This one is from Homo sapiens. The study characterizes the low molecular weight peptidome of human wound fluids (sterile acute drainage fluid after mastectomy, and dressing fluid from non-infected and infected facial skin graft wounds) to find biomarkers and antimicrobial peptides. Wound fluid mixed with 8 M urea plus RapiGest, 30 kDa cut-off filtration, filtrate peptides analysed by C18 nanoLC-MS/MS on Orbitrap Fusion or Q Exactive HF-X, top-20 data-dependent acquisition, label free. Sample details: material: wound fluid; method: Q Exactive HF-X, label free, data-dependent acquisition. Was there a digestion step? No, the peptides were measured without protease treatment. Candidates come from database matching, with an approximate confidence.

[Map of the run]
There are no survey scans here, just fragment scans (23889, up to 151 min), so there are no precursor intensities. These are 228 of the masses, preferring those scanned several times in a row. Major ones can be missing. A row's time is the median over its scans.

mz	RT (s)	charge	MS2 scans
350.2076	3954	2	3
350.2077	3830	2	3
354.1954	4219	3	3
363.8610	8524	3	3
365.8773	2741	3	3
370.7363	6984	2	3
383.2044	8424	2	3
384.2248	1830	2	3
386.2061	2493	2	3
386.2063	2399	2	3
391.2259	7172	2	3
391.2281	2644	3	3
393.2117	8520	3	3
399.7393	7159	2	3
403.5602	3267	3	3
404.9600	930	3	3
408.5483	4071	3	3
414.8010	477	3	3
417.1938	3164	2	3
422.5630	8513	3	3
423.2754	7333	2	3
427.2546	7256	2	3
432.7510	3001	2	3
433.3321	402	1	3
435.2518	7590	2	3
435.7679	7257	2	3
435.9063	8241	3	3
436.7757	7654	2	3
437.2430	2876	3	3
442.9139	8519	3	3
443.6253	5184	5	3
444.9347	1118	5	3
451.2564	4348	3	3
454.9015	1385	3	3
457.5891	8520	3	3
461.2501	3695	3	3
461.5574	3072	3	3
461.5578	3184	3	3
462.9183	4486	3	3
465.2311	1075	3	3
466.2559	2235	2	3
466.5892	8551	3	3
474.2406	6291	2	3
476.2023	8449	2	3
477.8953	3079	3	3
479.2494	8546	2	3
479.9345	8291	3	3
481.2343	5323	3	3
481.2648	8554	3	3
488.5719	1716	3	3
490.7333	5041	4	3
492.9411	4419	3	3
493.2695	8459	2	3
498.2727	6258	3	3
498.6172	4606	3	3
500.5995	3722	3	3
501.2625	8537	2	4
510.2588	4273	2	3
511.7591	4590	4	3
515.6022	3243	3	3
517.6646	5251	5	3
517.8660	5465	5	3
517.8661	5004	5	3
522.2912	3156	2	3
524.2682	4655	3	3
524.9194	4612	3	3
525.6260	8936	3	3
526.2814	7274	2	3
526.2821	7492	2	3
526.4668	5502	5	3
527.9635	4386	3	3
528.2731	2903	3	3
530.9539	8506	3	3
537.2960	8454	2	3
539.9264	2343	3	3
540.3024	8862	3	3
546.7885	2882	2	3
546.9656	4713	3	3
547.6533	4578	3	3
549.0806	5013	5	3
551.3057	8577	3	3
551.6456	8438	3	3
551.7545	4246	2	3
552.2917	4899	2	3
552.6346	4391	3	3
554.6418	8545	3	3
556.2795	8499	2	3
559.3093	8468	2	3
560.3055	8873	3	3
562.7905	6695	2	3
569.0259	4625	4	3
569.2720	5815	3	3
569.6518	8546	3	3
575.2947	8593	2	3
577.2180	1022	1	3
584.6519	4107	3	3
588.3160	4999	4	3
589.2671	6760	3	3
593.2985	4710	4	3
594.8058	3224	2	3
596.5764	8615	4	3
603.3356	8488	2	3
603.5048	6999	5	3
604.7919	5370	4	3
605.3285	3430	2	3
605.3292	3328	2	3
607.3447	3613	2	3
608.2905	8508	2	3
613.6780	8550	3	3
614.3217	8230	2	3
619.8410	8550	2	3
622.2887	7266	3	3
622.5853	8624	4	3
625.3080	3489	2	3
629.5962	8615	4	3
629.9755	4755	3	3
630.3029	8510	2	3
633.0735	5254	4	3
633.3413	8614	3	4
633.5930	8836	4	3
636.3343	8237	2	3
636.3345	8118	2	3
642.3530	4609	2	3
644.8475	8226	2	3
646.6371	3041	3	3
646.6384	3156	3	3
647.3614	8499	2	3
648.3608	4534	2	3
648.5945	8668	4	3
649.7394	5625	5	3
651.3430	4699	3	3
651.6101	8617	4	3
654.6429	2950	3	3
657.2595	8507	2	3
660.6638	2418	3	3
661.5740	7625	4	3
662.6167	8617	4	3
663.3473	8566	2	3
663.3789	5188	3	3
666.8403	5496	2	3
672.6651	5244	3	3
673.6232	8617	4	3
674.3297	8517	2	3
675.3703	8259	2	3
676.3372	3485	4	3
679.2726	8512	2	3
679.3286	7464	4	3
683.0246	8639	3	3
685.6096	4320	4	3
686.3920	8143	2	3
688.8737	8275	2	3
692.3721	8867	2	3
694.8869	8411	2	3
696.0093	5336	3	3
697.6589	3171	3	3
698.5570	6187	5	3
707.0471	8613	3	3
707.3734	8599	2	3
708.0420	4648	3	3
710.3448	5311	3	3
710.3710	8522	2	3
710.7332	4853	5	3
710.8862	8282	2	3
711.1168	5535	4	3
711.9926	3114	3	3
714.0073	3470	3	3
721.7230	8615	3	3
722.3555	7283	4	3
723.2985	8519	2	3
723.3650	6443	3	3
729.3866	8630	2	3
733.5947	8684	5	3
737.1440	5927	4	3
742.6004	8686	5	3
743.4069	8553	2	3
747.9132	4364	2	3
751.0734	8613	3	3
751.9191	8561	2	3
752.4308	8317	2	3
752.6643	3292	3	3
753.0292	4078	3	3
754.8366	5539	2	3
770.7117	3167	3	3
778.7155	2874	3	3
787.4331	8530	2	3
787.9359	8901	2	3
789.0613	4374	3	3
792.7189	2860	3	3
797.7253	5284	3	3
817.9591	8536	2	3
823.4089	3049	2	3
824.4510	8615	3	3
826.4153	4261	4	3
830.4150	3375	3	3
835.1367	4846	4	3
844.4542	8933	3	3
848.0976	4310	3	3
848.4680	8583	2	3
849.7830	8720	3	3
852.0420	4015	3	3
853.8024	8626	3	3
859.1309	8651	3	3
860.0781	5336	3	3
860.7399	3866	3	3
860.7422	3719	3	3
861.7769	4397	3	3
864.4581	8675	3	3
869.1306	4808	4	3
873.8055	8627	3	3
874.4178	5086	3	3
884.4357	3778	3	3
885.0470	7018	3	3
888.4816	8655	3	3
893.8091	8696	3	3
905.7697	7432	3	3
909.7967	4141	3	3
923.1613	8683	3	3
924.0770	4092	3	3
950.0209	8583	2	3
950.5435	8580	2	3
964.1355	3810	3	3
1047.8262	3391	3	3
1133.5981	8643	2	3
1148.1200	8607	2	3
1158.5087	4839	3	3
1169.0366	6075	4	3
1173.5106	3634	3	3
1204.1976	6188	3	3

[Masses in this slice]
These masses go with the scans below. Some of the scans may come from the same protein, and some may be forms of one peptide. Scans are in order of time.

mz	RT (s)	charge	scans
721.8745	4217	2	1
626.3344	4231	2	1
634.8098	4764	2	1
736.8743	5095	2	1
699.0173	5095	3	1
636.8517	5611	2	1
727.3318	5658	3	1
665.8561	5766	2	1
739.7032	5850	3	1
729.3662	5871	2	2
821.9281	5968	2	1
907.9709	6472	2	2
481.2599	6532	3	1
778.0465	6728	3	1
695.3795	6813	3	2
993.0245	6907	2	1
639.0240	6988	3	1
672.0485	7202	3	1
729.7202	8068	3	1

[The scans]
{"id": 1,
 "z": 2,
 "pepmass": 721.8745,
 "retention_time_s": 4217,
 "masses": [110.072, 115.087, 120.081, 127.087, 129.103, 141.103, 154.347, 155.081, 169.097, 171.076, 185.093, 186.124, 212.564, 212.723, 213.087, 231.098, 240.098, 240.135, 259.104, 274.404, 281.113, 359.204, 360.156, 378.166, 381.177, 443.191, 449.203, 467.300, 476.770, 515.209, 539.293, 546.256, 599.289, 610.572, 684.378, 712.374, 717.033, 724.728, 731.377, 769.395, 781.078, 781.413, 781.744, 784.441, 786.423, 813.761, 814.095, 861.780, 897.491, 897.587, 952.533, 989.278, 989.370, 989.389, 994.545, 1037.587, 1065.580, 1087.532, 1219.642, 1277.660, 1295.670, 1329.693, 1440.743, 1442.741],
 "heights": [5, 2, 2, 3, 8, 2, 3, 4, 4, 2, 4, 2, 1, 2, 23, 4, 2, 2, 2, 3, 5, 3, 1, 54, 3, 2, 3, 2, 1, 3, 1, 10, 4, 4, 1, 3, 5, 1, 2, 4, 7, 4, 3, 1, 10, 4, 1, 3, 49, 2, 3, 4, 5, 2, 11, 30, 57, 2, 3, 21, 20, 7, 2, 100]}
Fragment assignments: 1442.741 precursor, 1065.580 b11, 378.166 y3, 897.491 b9, 1037.587 a11, 213.087 int(PD), 1277.660 b13, 994.545 b10, 546.256 y5, 1329.693 y13, 281.113 y2, 169.097 int(PA), 599.289 b6, 185.093 int(PD-CO), 769.395 b8, 449.203 y4, 712.374 b7, 381.177 int(PAPD), 731.377 y7, 259.104 int(SGN), 120.081 immonium F, 141.103 int(PA-CO), 443.191 b5, 240.098 b3-H2O, 186.124 int(GK), 684.378 a7, 360.156 y3-H2O
Best hit: [Acetyl]-ASGNARIGKPAPDF
Conf.: 99%
Protein: Peroxiredoxin-2 (PRDX2, P32119)

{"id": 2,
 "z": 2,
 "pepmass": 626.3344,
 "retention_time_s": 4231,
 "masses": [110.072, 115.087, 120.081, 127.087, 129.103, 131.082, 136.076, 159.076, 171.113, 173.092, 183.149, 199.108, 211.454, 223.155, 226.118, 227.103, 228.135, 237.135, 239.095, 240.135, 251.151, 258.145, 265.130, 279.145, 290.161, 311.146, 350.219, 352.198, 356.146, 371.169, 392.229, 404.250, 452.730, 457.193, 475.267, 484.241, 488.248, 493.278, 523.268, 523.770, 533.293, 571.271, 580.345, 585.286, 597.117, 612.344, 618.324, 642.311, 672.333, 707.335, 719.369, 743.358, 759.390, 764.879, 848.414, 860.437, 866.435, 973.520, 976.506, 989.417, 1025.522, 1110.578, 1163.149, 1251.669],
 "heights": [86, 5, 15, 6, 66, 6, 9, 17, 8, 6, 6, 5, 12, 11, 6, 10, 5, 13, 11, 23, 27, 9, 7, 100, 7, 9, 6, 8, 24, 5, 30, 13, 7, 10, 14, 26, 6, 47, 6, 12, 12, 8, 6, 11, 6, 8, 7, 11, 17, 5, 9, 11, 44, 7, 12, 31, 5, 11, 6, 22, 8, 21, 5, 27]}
Fragment assignments: 279.145 b2, 110.072 immonium H, 493.278 b4, 759.390 y7, 860.437 y8, 392.229 b3, 251.151 a2, 484.241 int(PEEK), 356.146 int(PEE), 1110.578 y10, 159.076 int(SA), 475.267 b4-H2O, 404.250 y4, 533.293 y5, 848.414 b7, 973.520 y9, 642.311 int(PEEKSA), 227.103 int(PE), 457.193 int(TPEE), 719.369 b6, 258.145 y3-H2O, 171.113 y2-H2O, 571.271 int(PEEKS), 352.198 int(HLT), 976.506 b8, 523.268 b9-H2O²⁺, 131.082 int(SA-CO), 199.108 int(TP)
Best hit: [Acetyl]-VHLTPEEKSAV
Conf.: 99%
Protein: Hemoglobin subunit beta (HBB, P68871) (or a close relative)

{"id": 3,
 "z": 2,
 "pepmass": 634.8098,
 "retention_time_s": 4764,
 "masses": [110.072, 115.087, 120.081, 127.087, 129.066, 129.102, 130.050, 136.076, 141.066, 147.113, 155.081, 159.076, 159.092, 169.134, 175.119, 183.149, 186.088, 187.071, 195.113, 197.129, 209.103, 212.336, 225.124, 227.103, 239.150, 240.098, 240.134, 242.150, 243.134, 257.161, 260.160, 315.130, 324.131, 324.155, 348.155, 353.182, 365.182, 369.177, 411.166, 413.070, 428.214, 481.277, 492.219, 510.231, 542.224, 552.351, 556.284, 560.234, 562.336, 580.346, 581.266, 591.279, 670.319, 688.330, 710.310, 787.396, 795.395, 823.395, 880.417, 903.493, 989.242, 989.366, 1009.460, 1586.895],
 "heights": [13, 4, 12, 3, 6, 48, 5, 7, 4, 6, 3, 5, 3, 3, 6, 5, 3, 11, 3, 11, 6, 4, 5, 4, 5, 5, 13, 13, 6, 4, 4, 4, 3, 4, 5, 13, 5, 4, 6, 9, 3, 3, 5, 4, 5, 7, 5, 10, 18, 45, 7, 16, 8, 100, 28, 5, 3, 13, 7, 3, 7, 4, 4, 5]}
Fragment assignments: 710.310 b7, 242.150 y2-H2O, 110.072 immonium H, 823.395 b8, 880.417 b9, 581.266 b6, 411.166 b4, 243.134 y2-NH3, 209.103 b2, 492.219 b5-H2O, 510.231 b5, 260.160 y2, 1009.460 b10, 795.395 a8, 428.214 y4-H2O, 324.131 b3
Best hit: HADSVAELGEQI
Conf.: 99%
Protein: Myosin-2 (MYH2, Q9UKX2) (or a close relative)

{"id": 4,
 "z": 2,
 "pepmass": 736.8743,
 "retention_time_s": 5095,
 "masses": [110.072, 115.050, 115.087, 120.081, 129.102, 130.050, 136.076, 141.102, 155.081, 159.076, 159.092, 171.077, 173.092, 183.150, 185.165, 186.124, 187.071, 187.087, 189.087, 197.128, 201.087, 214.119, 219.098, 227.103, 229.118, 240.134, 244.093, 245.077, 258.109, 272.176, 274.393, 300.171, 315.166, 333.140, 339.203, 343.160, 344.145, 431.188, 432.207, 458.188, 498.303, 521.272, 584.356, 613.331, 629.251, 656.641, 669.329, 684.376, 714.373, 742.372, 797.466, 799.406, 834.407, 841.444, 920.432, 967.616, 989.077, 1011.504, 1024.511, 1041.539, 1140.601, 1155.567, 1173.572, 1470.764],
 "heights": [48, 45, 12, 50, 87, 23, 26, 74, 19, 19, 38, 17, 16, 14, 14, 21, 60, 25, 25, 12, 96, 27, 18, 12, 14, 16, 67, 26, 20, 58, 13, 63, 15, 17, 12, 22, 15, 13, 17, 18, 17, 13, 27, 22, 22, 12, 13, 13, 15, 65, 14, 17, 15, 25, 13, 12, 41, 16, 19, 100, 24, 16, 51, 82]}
Fragment assignments: 1041.539 b9, 201.087 y2-H2O, 244.093 int(GGE), 300.171 b2, 272.176 a2, 1173.572 y12, 159.092 immonium W, 214.119 int(VGG), 584.356 b5, 1140.601 b10, 343.160 int(EVGG), 258.109 y3-H2O, 1024.511 b9-NH3, 458.188 int(NVDE), 219.098 y2, 333.140 y4, 432.207 y5, 1155.567 y12-H2O, 344.145 int(VDE), 797.466 b7, 521.272 b9²⁺
Best hit: LWGKVNVDEVGGEA
Conf.: 90%
Protein: Hemoglobin subunit beta (HBB, P68871) (or a close relative)

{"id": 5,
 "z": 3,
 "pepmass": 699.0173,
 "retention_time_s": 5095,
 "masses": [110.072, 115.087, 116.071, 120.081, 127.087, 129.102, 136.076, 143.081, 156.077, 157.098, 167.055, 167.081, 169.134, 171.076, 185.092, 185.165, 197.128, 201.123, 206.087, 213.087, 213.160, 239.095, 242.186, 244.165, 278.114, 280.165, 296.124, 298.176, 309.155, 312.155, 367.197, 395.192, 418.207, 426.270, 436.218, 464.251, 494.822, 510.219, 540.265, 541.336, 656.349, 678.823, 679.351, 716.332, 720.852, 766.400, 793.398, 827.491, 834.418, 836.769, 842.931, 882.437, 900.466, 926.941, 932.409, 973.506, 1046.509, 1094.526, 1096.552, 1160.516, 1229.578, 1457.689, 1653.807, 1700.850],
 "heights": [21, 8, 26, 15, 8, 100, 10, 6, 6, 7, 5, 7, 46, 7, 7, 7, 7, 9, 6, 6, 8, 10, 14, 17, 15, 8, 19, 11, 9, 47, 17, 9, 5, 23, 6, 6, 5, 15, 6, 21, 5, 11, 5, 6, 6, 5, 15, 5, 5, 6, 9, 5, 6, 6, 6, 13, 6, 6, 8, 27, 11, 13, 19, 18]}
Fragment assignments: 312.155 int(PVD), 116.071 y1, 426.270 y4-H2O, 110.072 immonium H, 541.336 y5, 296.124 b3, 1700.850 y15, 244.165 y2, 367.197 a4, 278.114 b3-H2O, 510.219 b5, 298.176 int(PSL), 136.076 immonium Y, 395.192 b4, 280.165 int(PSL-H2O), 171.076 a2, 540.265 int(PVDID), 464.251 int(TAKY), 900.466 y16²⁺, 679.351 y12²⁺
Best hit: [Gln->pyro-Glu]-QSPVDIDTHTAKYDPSLKP
Conf.: 90%
Protein: Carbonic anhydrase 2 (CA2, P00918)

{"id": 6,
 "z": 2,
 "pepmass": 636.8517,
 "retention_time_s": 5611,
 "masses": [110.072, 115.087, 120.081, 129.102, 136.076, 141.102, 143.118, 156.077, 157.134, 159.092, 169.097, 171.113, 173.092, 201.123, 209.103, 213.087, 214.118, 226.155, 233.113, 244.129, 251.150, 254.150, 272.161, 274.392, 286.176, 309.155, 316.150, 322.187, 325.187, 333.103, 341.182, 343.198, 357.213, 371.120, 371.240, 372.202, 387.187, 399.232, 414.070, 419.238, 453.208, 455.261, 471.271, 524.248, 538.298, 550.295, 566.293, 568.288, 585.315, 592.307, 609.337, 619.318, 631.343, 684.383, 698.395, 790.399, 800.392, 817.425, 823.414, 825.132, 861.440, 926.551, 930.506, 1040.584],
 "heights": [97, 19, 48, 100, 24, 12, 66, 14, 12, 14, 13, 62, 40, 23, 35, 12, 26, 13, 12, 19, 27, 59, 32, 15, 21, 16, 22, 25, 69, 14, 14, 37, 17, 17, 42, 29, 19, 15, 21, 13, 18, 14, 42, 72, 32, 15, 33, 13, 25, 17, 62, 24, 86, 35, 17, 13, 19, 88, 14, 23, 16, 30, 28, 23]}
Fragment assignments: 817.425 y7, 631.343 y6, 325.187 b4-H2O, 143.118 a2, 171.113 b2, 254.150 b3-H2O, 471.271 int(WGKV), 343.198 b4, 272.161 b3, 926.551 b9, 372.202 int(WGK), 930.506 y8, 1040.584 b10, 286.176 int(TAL), 800.392 y7-NH3, 399.232 int(GKVN), 159.092 immonium W, 455.261 b9-NH3²⁺, 233.113 y2
Best hit: AVTALWGKVNVD
Conf.: 99%
Protein: Hemoglobin subunit beta (HBB, P68871) (or a close relative)

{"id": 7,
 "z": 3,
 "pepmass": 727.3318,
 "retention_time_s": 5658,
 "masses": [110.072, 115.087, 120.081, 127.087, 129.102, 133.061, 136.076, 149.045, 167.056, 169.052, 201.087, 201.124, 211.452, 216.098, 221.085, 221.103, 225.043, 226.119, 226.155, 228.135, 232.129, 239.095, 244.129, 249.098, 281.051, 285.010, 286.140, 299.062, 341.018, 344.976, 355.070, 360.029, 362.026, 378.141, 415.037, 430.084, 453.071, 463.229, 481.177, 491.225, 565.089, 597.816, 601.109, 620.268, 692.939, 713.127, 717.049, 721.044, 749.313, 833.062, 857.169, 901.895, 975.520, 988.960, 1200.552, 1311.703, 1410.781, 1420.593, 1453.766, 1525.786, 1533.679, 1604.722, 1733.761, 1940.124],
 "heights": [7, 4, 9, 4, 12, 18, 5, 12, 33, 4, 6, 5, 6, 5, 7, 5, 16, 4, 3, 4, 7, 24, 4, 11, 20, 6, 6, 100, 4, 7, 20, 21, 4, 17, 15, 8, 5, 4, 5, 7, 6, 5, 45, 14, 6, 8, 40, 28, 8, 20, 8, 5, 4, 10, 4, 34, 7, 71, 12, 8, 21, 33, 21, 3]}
Fragment assignments: 1420.593 b12, 1604.722 b14, 1533.679 b13, 1733.761 b15, 133.061 y1, 378.141 b3, 620.268 b5, 249.098 b2, 749.313 b6, 110.072 immonium H, 491.225 b4, 232.129 y2, 901.895 b16-H2O²⁺, 221.103 a2, 463.229 a4
Best hit: [Gln->pyro-Glu]-QHELEEAEERADIAESQVN
Conf.: 99%
Protein: Myosin-2 (MYH2, Q9UKX2) (or a close relative)

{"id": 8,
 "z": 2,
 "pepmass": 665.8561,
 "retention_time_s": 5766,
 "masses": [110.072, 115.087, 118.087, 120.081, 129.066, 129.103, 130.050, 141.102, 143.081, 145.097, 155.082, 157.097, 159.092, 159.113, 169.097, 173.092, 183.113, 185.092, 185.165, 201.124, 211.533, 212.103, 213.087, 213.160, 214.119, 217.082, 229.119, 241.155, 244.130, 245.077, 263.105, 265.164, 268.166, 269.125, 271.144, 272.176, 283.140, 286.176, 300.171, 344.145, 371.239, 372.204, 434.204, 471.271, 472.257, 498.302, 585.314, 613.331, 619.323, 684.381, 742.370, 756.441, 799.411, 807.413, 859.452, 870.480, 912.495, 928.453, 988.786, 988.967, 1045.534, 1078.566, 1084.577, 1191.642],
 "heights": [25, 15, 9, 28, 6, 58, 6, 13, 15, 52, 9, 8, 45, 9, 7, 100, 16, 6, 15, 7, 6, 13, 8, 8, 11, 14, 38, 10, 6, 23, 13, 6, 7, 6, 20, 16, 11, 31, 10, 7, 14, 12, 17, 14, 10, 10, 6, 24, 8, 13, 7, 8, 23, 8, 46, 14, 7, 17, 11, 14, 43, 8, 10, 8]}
Fragment assignments: 173.092 b2, 145.097 a2, 859.452 y8, 159.092 immonium W, 1045.534 y9, 229.119 y2-H2O, 286.176 b3, 245.077 int(DE), 272.176 int(LW-CO), 870.480 b8, 217.082 int(DE-CO), 471.271 int(WGKV), 372.204 int(WGK), 214.119 int(VN), 300.171 int(LW), 472.257 b4, 1084.577 b10, 118.087 y1, 155.082 b2-H2O, 756.441 b7, 268.166 b3-H2O, 344.145 y3-H2O
Best hit: TALWGKVNVDEV
Conf.: 99%
Protein: Hemoglobin subunit beta (HBB, P68871) (or a close relative)

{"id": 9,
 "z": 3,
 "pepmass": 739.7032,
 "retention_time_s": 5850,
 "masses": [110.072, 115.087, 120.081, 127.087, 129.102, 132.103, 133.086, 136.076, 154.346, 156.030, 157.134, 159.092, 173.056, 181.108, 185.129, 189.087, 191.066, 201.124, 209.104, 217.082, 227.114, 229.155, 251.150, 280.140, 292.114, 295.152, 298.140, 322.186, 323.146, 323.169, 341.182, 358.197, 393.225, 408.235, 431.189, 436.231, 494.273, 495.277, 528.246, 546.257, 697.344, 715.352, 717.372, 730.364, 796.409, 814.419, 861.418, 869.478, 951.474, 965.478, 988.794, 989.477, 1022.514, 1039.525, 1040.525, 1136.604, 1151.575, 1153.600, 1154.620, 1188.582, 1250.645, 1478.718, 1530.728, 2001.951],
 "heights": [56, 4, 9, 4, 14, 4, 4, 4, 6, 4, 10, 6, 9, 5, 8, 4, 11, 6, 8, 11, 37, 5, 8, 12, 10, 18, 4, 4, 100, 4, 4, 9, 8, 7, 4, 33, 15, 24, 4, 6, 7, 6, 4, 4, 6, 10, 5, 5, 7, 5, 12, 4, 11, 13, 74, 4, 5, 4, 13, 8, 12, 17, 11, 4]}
Fragment assignments: 191.066 y2, 292.114 y3, 157.134 a2, 173.056 y2-H2O, 185.129 b2, 1188.582 y11, 697.344 b7-H2O, 715.352 b7, 159.092 immonium W, 861.418 y8, 989.477 y9, 341.182 b4-H2O
Best hit: ALSSVQESQVAQQARGWVTDG
Conf.: 90%
Protein: Apolipoprotein C-III (APOC3, P02656)

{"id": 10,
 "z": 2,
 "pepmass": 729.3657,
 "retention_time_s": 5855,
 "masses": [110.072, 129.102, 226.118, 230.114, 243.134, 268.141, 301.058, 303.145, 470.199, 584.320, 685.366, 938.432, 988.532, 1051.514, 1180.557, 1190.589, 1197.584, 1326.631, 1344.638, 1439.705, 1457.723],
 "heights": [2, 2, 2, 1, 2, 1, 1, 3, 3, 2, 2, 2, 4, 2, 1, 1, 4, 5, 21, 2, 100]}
Fragment assignments: 1457.723 precursor, 1326.631 b11, 1197.584 b10, 988.532 y8, 470.199 b4, 938.432 b8-NH3, 1051.514 b9-NH3, 243.134 y2-H2O, 1180.557 b10-NH3, 1190.589 y10, 268.141 b2
Best hit: [Gln->pyro-Glu]-QRSDLSRELEEI
Conf.: 90%
Protein: Myosin-2 (MYH2, Q9UKX2) (or a close relative)

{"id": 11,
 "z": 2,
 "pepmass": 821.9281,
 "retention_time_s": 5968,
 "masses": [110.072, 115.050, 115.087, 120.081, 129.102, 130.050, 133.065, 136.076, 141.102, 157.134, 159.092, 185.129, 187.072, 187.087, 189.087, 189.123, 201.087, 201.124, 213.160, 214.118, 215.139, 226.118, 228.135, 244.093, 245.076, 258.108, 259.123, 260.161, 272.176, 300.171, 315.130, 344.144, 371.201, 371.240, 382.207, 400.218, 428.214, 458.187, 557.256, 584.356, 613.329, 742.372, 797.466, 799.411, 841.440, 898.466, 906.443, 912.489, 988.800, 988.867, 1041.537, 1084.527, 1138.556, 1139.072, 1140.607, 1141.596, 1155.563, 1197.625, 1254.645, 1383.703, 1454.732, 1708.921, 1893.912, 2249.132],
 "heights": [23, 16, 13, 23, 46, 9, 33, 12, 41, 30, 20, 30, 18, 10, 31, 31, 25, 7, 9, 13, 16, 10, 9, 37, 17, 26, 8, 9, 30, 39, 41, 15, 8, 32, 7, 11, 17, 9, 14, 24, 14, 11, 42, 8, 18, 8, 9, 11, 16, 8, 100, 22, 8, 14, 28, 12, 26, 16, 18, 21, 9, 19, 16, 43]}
Compared with scan 4, the neutral mass is about 170.11 Da heavier. Shared peaks include that scan's b2, b5, b7, b9 and b10.
Fragment assignments: 1041.537 b9, 797.466 b7, 315.130 int(GGEA), 300.171 b2, 244.093 int(GGE), 189.123 y2, 272.176 a2, 1140.607 b10, 258.108 int(GEA), 584.356 b5, 1383.703 b13, 159.092 immonium W, 1254.645 b12, 428.214 y5-H2O, 1197.625 b11, 344.144 int(VDE), 214.118 int(VGG), 912.489 b8, 458.187 int(NVDE), 1454.732 b14, 260.161 y3
Best hit: LWGKVNVDEVGGEALG
Conf.: 99%
Protein: Hemoglobin subunit beta (HBB, P68871) (or a close relative)

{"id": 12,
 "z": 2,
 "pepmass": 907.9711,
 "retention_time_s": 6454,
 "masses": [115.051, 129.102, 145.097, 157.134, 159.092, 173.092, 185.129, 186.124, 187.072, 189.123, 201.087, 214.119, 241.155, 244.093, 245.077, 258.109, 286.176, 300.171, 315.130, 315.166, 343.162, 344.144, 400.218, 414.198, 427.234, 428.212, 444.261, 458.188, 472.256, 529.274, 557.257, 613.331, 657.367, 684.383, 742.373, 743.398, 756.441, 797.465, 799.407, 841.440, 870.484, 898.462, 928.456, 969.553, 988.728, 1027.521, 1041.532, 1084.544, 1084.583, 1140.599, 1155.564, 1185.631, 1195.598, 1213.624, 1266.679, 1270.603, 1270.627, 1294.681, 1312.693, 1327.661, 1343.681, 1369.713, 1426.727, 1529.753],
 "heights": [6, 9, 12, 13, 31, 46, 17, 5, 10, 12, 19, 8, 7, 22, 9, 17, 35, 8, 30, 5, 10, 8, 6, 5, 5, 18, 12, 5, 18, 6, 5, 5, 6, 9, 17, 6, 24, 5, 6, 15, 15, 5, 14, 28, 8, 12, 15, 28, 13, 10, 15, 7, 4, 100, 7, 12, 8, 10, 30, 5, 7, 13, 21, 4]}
Relative to scan 11, this peptide measures about 172.09 Da heavier. Recurring here: scan 11's y2. Shifted by that mass: scan 11's b2 to 472.256 (b4 here), b5 to 756.441 (b7 here), b7 to 969.553 (b9 here), b8 to 1084.583 (b10 here), b9 to 1213.624 (b11 here).
Fragment assignments: 1213.624 b11, 173.092 b2, 286.176 b3, 159.092 immonium W, 315.130 int(GGEA), 1312.693 b12, 969.553 b9, 756.441 b7, 244.093 int(GGE), 1426.727 b14, 201.087 int(EA), 428.212 y5-H2O, 472.256 b4, 258.109 int(GEA), 185.129 int(AL), 870.484 b8, 1084.583 b10, 1369.713 b13, 157.134 int(AL-CO), 145.097 a2, 189.123 y2, 444.261 a4, 1294.681 b12-H2O, 187.072 int(GE), 343.162 int(EVGG), 245.077 int(DE), 214.119 int(VN), 344.144 int(VDE), 300.171 int(LW), 1185.631 a11, 1343.681 y14, 529.274 b5, 657.367 b6, 115.051 int(GG), 458.188 int(NVDE), 186.124 int(GK), 1529.753 y15
Best hit: TALWGKVNVDEVGGEALG
Conf.: 99%
Protein: Hemoglobin subunit beta (HBB, P68871) (or a close relative)

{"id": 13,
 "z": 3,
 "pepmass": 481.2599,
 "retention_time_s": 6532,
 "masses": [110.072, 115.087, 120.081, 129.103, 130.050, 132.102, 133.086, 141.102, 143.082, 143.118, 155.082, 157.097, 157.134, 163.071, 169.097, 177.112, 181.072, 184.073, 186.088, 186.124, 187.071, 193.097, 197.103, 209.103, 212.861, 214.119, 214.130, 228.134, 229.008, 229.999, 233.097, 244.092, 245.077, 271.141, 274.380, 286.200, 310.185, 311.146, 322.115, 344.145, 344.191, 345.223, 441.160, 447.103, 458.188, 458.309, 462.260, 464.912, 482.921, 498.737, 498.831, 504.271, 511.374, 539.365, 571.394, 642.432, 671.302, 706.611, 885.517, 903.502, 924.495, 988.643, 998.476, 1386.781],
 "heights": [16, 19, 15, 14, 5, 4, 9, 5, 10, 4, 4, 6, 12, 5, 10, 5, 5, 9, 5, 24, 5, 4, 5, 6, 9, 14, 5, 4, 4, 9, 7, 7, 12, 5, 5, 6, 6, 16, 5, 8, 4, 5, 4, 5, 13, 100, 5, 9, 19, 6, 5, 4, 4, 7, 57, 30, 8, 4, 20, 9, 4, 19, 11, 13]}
Fragment assignments: 458.309 y4, 571.394 y5, 642.432 y6, 186.124 a2, 885.517 y9, 129.103 int(VG-CO), 214.119 b2, 458.188 b4, 245.077 int(DE), 344.145 int(VDE), 671.302 b7, 244.092 int(GGE), 157.097 int(VG), 286.200 y5²⁺, 214.130 int(GR), 187.071 int(GE), 132.102 y1, 441.160 b4-NH3
Best hit: NVDEVGGEALGRLL
Conf.: 99%
Protein: Hemoglobin subunit beta (HBB, P68871) (or a close relative)

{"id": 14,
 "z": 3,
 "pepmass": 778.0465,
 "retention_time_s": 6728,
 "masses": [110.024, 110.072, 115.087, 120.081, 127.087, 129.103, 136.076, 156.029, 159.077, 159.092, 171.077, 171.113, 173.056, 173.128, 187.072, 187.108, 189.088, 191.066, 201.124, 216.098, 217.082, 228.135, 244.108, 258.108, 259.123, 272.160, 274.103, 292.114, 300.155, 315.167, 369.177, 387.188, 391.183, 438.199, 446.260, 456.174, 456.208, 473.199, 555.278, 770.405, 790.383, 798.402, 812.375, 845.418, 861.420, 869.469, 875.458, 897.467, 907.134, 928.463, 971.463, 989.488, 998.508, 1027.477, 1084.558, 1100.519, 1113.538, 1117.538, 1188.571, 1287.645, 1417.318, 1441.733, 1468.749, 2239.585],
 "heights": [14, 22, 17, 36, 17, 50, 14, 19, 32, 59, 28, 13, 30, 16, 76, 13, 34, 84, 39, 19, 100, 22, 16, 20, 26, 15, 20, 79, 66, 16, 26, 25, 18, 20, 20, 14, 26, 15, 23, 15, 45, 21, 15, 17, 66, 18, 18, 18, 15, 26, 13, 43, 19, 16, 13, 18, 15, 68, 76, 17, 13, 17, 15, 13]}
Relative to scan 9, this peptide measures about 115.03 Da heavier. Shared peaks include that scan's y2, y3, y8, y9 and y11. Shifted by that mass: that scan's b2 to 300.155 (b3 here).
Fragment assignments: 217.082 int(ES), 191.066 y2, 292.114 y3, 187.072 b2, 1188.571 y11, 1117.538 y10, 861.420 y8, 300.155 b3, 159.092 immonium W, 790.383 y7, 989.488 y9, 201.124 int(LS), 189.088 int(ES-CO), 159.077 a2, 173.056 y2-H2O, 369.177 b4-H2O, 456.208 b5-H2O, 387.188 b4, 555.278 b6-H2O, 228.135 int(VQ), 258.108 int(QE), 274.103 y3-H2O, 216.098 int(SQ), 1100.519 y10-NH3, 391.183 y4, 1287.645 y12, 315.167 int(SVQ), 244.108 int(GW), 173.128 int(LS-CO), 1027.477 b10-H2O, 272.160 a3, 473.199 int(QESQ), 812.375 b8-H2O, 171.113 int(VA), 187.108 int(SV)
Best hit: DALSSVQESQVAQQARGWVTDG
Conf.: 99%
Protein: Apolipoprotein C-III (APOC3, P02656)

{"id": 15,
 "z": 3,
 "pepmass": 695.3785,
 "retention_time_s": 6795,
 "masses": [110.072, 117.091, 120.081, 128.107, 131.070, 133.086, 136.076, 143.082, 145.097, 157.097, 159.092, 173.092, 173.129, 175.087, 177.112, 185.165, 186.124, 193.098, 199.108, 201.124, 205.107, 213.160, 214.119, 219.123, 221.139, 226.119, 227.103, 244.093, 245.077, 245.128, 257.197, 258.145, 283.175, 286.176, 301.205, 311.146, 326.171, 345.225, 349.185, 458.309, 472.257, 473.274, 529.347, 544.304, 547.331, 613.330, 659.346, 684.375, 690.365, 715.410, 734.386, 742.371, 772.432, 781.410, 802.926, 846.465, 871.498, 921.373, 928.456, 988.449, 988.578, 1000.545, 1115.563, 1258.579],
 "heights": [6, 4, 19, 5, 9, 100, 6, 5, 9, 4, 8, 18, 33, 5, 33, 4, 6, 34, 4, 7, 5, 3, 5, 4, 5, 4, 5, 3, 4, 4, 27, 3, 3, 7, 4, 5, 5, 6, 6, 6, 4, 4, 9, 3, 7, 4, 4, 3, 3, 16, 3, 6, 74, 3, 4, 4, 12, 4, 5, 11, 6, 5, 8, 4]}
Compared with scan 12, the neutral mass is about 269.19 Da heavier. The peaks in common include scan 12's b2, b3 and b4. Shifted by that mass: scan 12's y2 to 458.309 (y4 here).
Fragment assignments: 772.432 y8, 173.092 b2, 715.410 y7, 871.498 y9, 145.097 a2, 529.347 y5, 159.092 immonium W, 1115.563 y11, 286.176 b3, 458.309 y4, 345.225 y3, 1000.545 y10, 214.119 int(VGG), 472.257 b4, 244.093 int(GGE)
Best hit: TALWGKVNVDEVGGEALGRL
Conf.: 99%
Protein: Hemoglobin subunit beta (HBB, P68871) (or a close relative)

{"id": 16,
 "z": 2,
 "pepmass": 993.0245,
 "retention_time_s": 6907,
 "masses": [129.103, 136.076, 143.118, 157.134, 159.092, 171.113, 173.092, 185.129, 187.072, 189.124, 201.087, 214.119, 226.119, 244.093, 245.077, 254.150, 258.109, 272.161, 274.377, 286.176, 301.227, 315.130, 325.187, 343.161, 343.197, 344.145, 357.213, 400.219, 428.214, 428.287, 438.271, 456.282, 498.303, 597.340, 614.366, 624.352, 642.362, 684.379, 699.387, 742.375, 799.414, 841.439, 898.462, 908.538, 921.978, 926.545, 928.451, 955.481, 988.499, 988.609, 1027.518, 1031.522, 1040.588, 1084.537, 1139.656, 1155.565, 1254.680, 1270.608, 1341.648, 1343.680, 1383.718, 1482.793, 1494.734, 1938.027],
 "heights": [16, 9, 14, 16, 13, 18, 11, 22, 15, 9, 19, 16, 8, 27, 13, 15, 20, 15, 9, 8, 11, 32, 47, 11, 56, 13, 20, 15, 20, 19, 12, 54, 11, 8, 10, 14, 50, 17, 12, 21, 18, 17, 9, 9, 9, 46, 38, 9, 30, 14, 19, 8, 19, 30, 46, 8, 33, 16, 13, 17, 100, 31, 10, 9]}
Against scan 12, the neutral mass is about 170.11 Da heavier. Shared peaks include that scan's y2 and y14. Shifted by that mass: scan 12's b2 to 343.197 (b4 here), b3 to 456.282 (b5 here), b4 to 642.362 (b6 here), b5 to 699.387 (b7 here), b7 to 926.545 (b9 here).
Fragment assignments: 1383.718 b13, 343.197 b4, 456.282 b5, 642.362 b6, 325.187 b4-H2O, 926.545 b9, 1139.656 b11, 1254.680 b12, 315.130 int(GGEA), 1482.793 b14, 244.093 int(GGE), 185.129 int(AL), 428.214 y5-H2O, 258.109 int(GEA), 201.087 int(EA), 428.287 a5, 1040.588 b10, 171.113 b2, 1343.680 y14, 157.134 int(AL-CO), 214.119 int(VN), 187.072 int(GE), 254.150 b3-H2O, 272.161 b3, 143.118 a2, 624.352 b6-H2O, 344.145 int(VDE), 245.077 int(DE), 159.092 immonium W, 699.387 b7, 438.271 b5-H2O, 343.161 int(EVGG), 173.092 int(TA), 614.366 a6, 189.124 y2, 908.538 b9-H2O, 286.176 int(TAL)
Best hit: AVTALWGKVNVDEVGGEALG
Conf.: 99%
Protein: Hemoglobin subunit beta (HBB, P68871) (or a close relative)

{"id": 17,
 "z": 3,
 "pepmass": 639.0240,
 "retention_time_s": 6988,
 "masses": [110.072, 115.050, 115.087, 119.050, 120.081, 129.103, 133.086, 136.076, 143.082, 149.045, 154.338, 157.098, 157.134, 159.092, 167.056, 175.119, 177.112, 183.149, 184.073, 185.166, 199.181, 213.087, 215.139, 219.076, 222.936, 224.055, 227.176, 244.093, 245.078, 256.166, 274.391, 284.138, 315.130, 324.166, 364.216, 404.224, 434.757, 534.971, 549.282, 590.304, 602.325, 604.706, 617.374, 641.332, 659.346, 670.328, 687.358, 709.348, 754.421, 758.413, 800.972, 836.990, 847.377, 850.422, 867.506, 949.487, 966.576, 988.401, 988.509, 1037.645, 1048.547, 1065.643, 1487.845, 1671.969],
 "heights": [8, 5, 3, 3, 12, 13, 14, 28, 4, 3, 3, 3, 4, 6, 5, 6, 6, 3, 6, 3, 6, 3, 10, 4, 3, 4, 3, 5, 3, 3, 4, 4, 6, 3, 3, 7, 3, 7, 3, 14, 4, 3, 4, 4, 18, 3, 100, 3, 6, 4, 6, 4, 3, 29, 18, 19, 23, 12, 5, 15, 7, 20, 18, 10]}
Fragment assignments: 687.358 y5, 850.422 y6, 136.076 immonium Y, 966.576 b10, 1065.643 b11, 949.487 y7, 1487.845 y12, 867.506 b9, 1037.645 a11, 590.304 y4, 1671.969 y14, 404.224 y3, 159.092 immonium W, 315.130 b4, 800.972 y13²⁺, 175.119 y1, 754.421 b8, 199.181 int(LL-CO), 244.093 b3, 115.050 b2, 641.332 b7, 284.138 int(PW), 670.328 y5-NH3, 227.176 int(LL)
Best hit: GGEALGRLLVVYPWTQR
Conf.: 99%
Protein: Hemoglobin subunit beta (HBB, P68871) (or a close relative)

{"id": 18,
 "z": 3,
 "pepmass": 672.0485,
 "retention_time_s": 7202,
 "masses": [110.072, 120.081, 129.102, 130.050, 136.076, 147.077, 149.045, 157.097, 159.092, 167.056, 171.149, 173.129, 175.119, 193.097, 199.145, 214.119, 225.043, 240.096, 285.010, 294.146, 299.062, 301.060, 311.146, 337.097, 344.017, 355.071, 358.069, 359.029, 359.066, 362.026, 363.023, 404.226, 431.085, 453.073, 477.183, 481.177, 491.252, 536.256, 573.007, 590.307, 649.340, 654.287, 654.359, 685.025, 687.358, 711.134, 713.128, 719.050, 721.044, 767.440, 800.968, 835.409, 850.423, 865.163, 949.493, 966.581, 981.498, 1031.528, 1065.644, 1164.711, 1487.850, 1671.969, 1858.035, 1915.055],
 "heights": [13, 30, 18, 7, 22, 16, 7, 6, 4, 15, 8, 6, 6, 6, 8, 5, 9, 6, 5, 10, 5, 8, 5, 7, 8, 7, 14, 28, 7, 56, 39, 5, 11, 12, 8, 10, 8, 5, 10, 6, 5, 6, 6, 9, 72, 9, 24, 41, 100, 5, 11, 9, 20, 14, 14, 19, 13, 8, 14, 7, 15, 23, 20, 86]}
Relative to scan 17, the neutral mass is about 99.07 Da heavier. The peaks in common include that scan's y3, y4, y5, y6, y7, y12, y13²⁺ and y14. Shifted by that mass: scan 17's b2 to 214.119 (b3 here), b9 to 966.581 (b10 here), b10 to 1065.644 (b11 here), b11 to 1164.711 (b12 here).
Fragment assignments: 1915.055 y17, 687.358 y5, 1671.969 y14, 136.076 immonium Y, 850.423 y6, 1858.035 y16, 966.581 b10, 129.102 a2, 1487.850 y12, 949.493 y7, 1065.644 b11, 800.968 y13²⁺, 1031.528 y8-NH3, 1164.711 b12, 157.097 b2, 590.307 y4, 175.119 y1, 404.226 y3, 214.119 b3, 159.092 immonium W
Best hit: VGGEALGRLLVVYPWTQR
Conf.: 99%
Protein: Hemoglobin subunit beta (HBB, P68871) (or a close relative)

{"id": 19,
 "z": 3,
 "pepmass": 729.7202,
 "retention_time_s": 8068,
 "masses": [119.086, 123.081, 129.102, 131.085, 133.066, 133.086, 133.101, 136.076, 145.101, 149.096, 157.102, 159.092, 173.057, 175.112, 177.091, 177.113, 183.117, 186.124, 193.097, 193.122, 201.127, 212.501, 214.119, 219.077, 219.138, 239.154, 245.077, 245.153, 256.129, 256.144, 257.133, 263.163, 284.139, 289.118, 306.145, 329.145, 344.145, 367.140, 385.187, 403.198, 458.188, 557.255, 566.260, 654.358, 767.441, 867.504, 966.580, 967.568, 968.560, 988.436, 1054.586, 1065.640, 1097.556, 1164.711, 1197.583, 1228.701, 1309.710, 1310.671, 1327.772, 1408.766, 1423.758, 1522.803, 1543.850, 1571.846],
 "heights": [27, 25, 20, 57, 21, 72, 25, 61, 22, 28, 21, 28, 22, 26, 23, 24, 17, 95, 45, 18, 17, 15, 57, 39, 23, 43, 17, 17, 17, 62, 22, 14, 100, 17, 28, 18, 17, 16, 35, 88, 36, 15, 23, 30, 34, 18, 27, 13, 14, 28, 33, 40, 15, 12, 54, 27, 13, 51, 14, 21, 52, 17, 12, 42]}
Fragment assignments: 186.124 a2, 403.198 y3, 136.076 immonium Y, 214.119 b2, 1197.583 b12, 1423.758 b14, 1310.671 b13, 458.188 b4, 385.187 y3-H2O, 306.145 y2, 159.092 immonium W, 566.260 y4, 329.145 b3, 344.145 int(VDE), 557.255 b5
Best hit: NVDEVGGEALGRLLVVYPWT
Conf.: 99%
Protein: Hemoglobin subunit beta (HBB, P68871) (or a close relative)

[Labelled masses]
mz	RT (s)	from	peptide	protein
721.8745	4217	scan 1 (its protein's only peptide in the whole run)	[Acetyl]-ASGNARIGKPAPDF	PRDX2 (rests on one peptide)
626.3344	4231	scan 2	[Acetyl]-VHLTPEEKSAV	HBB (or a close relative)
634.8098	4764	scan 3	HADSVAELGEQI	MYH2 (or a close relative)
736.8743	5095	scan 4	LWGKVNVDEVGGEA	HBB (or a close relative)
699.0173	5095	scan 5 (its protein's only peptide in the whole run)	[Gln->pyro-Glu]-QSPVDIDTHTAKYDPSLKP	CA2 (rests on one peptide)
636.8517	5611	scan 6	AVTALWGKVNVD	HBB (or a close relative)
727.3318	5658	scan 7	[Gln->pyro-Glu]-QHELEEAEERADIAESQVN	MYH2 (or a close relative)
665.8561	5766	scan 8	TALWGKVNVDEV	HBB (or a close relative)
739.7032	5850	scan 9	ALSSVQESQVAQQARGWVTDG	APOC3
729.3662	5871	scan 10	[Gln->pyro-Glu]-QRSDLSRELEEI	MYH2 (or a close relative)
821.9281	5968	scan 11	LWGKVNVDEVGGEALG	HBB (or a close relative)
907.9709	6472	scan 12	TALWGKVNVDEVGGEALG	HBB (or a close relative)
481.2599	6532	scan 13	NVDEVGGEALGRLL	HBB (or a close relative)
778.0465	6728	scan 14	DALSSVQESQVAQQARGWVTDG	APOC3
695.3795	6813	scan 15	TALWGKVNVDEVGGEALGRL	HBB (or a close relative)
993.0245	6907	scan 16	AVTALWGKVNVDEVGGEALG	HBB (or a close relative)
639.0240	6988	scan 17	GGEALGRLLVVYPWTQR	HBB (or a close relative)
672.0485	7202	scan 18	VGGEALGRLLVVYPWTQR	HBB (or a close relative)
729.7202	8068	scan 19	NVDEVGGEALGRLLVVYPWT	HBB (or a close relative)

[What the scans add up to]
- Scans 2, 4, 6, 8, 11, 12, 13, 15, 16, 17, 18 and 19: 12 peptides of Hemoglobin subunit beta (HBB, P68871). These scans cover residues 2-41 of its 147 residues. 2 of the peptides could also come from a close relative.
- Scans 3, 7 and 10: 3 peptides of Myosin-2 (MYH2, Q9UKX2). These scans cover residues 1141-1152, 1202-1213 and 1906-1924 of its 1941 residues. Each could also come from a close relative.
- Scans 9 and 14: 2 peptides of Apolipoprotein C-III (APOC3, P02656). These scans cover residues 45-66 of its 99 residues.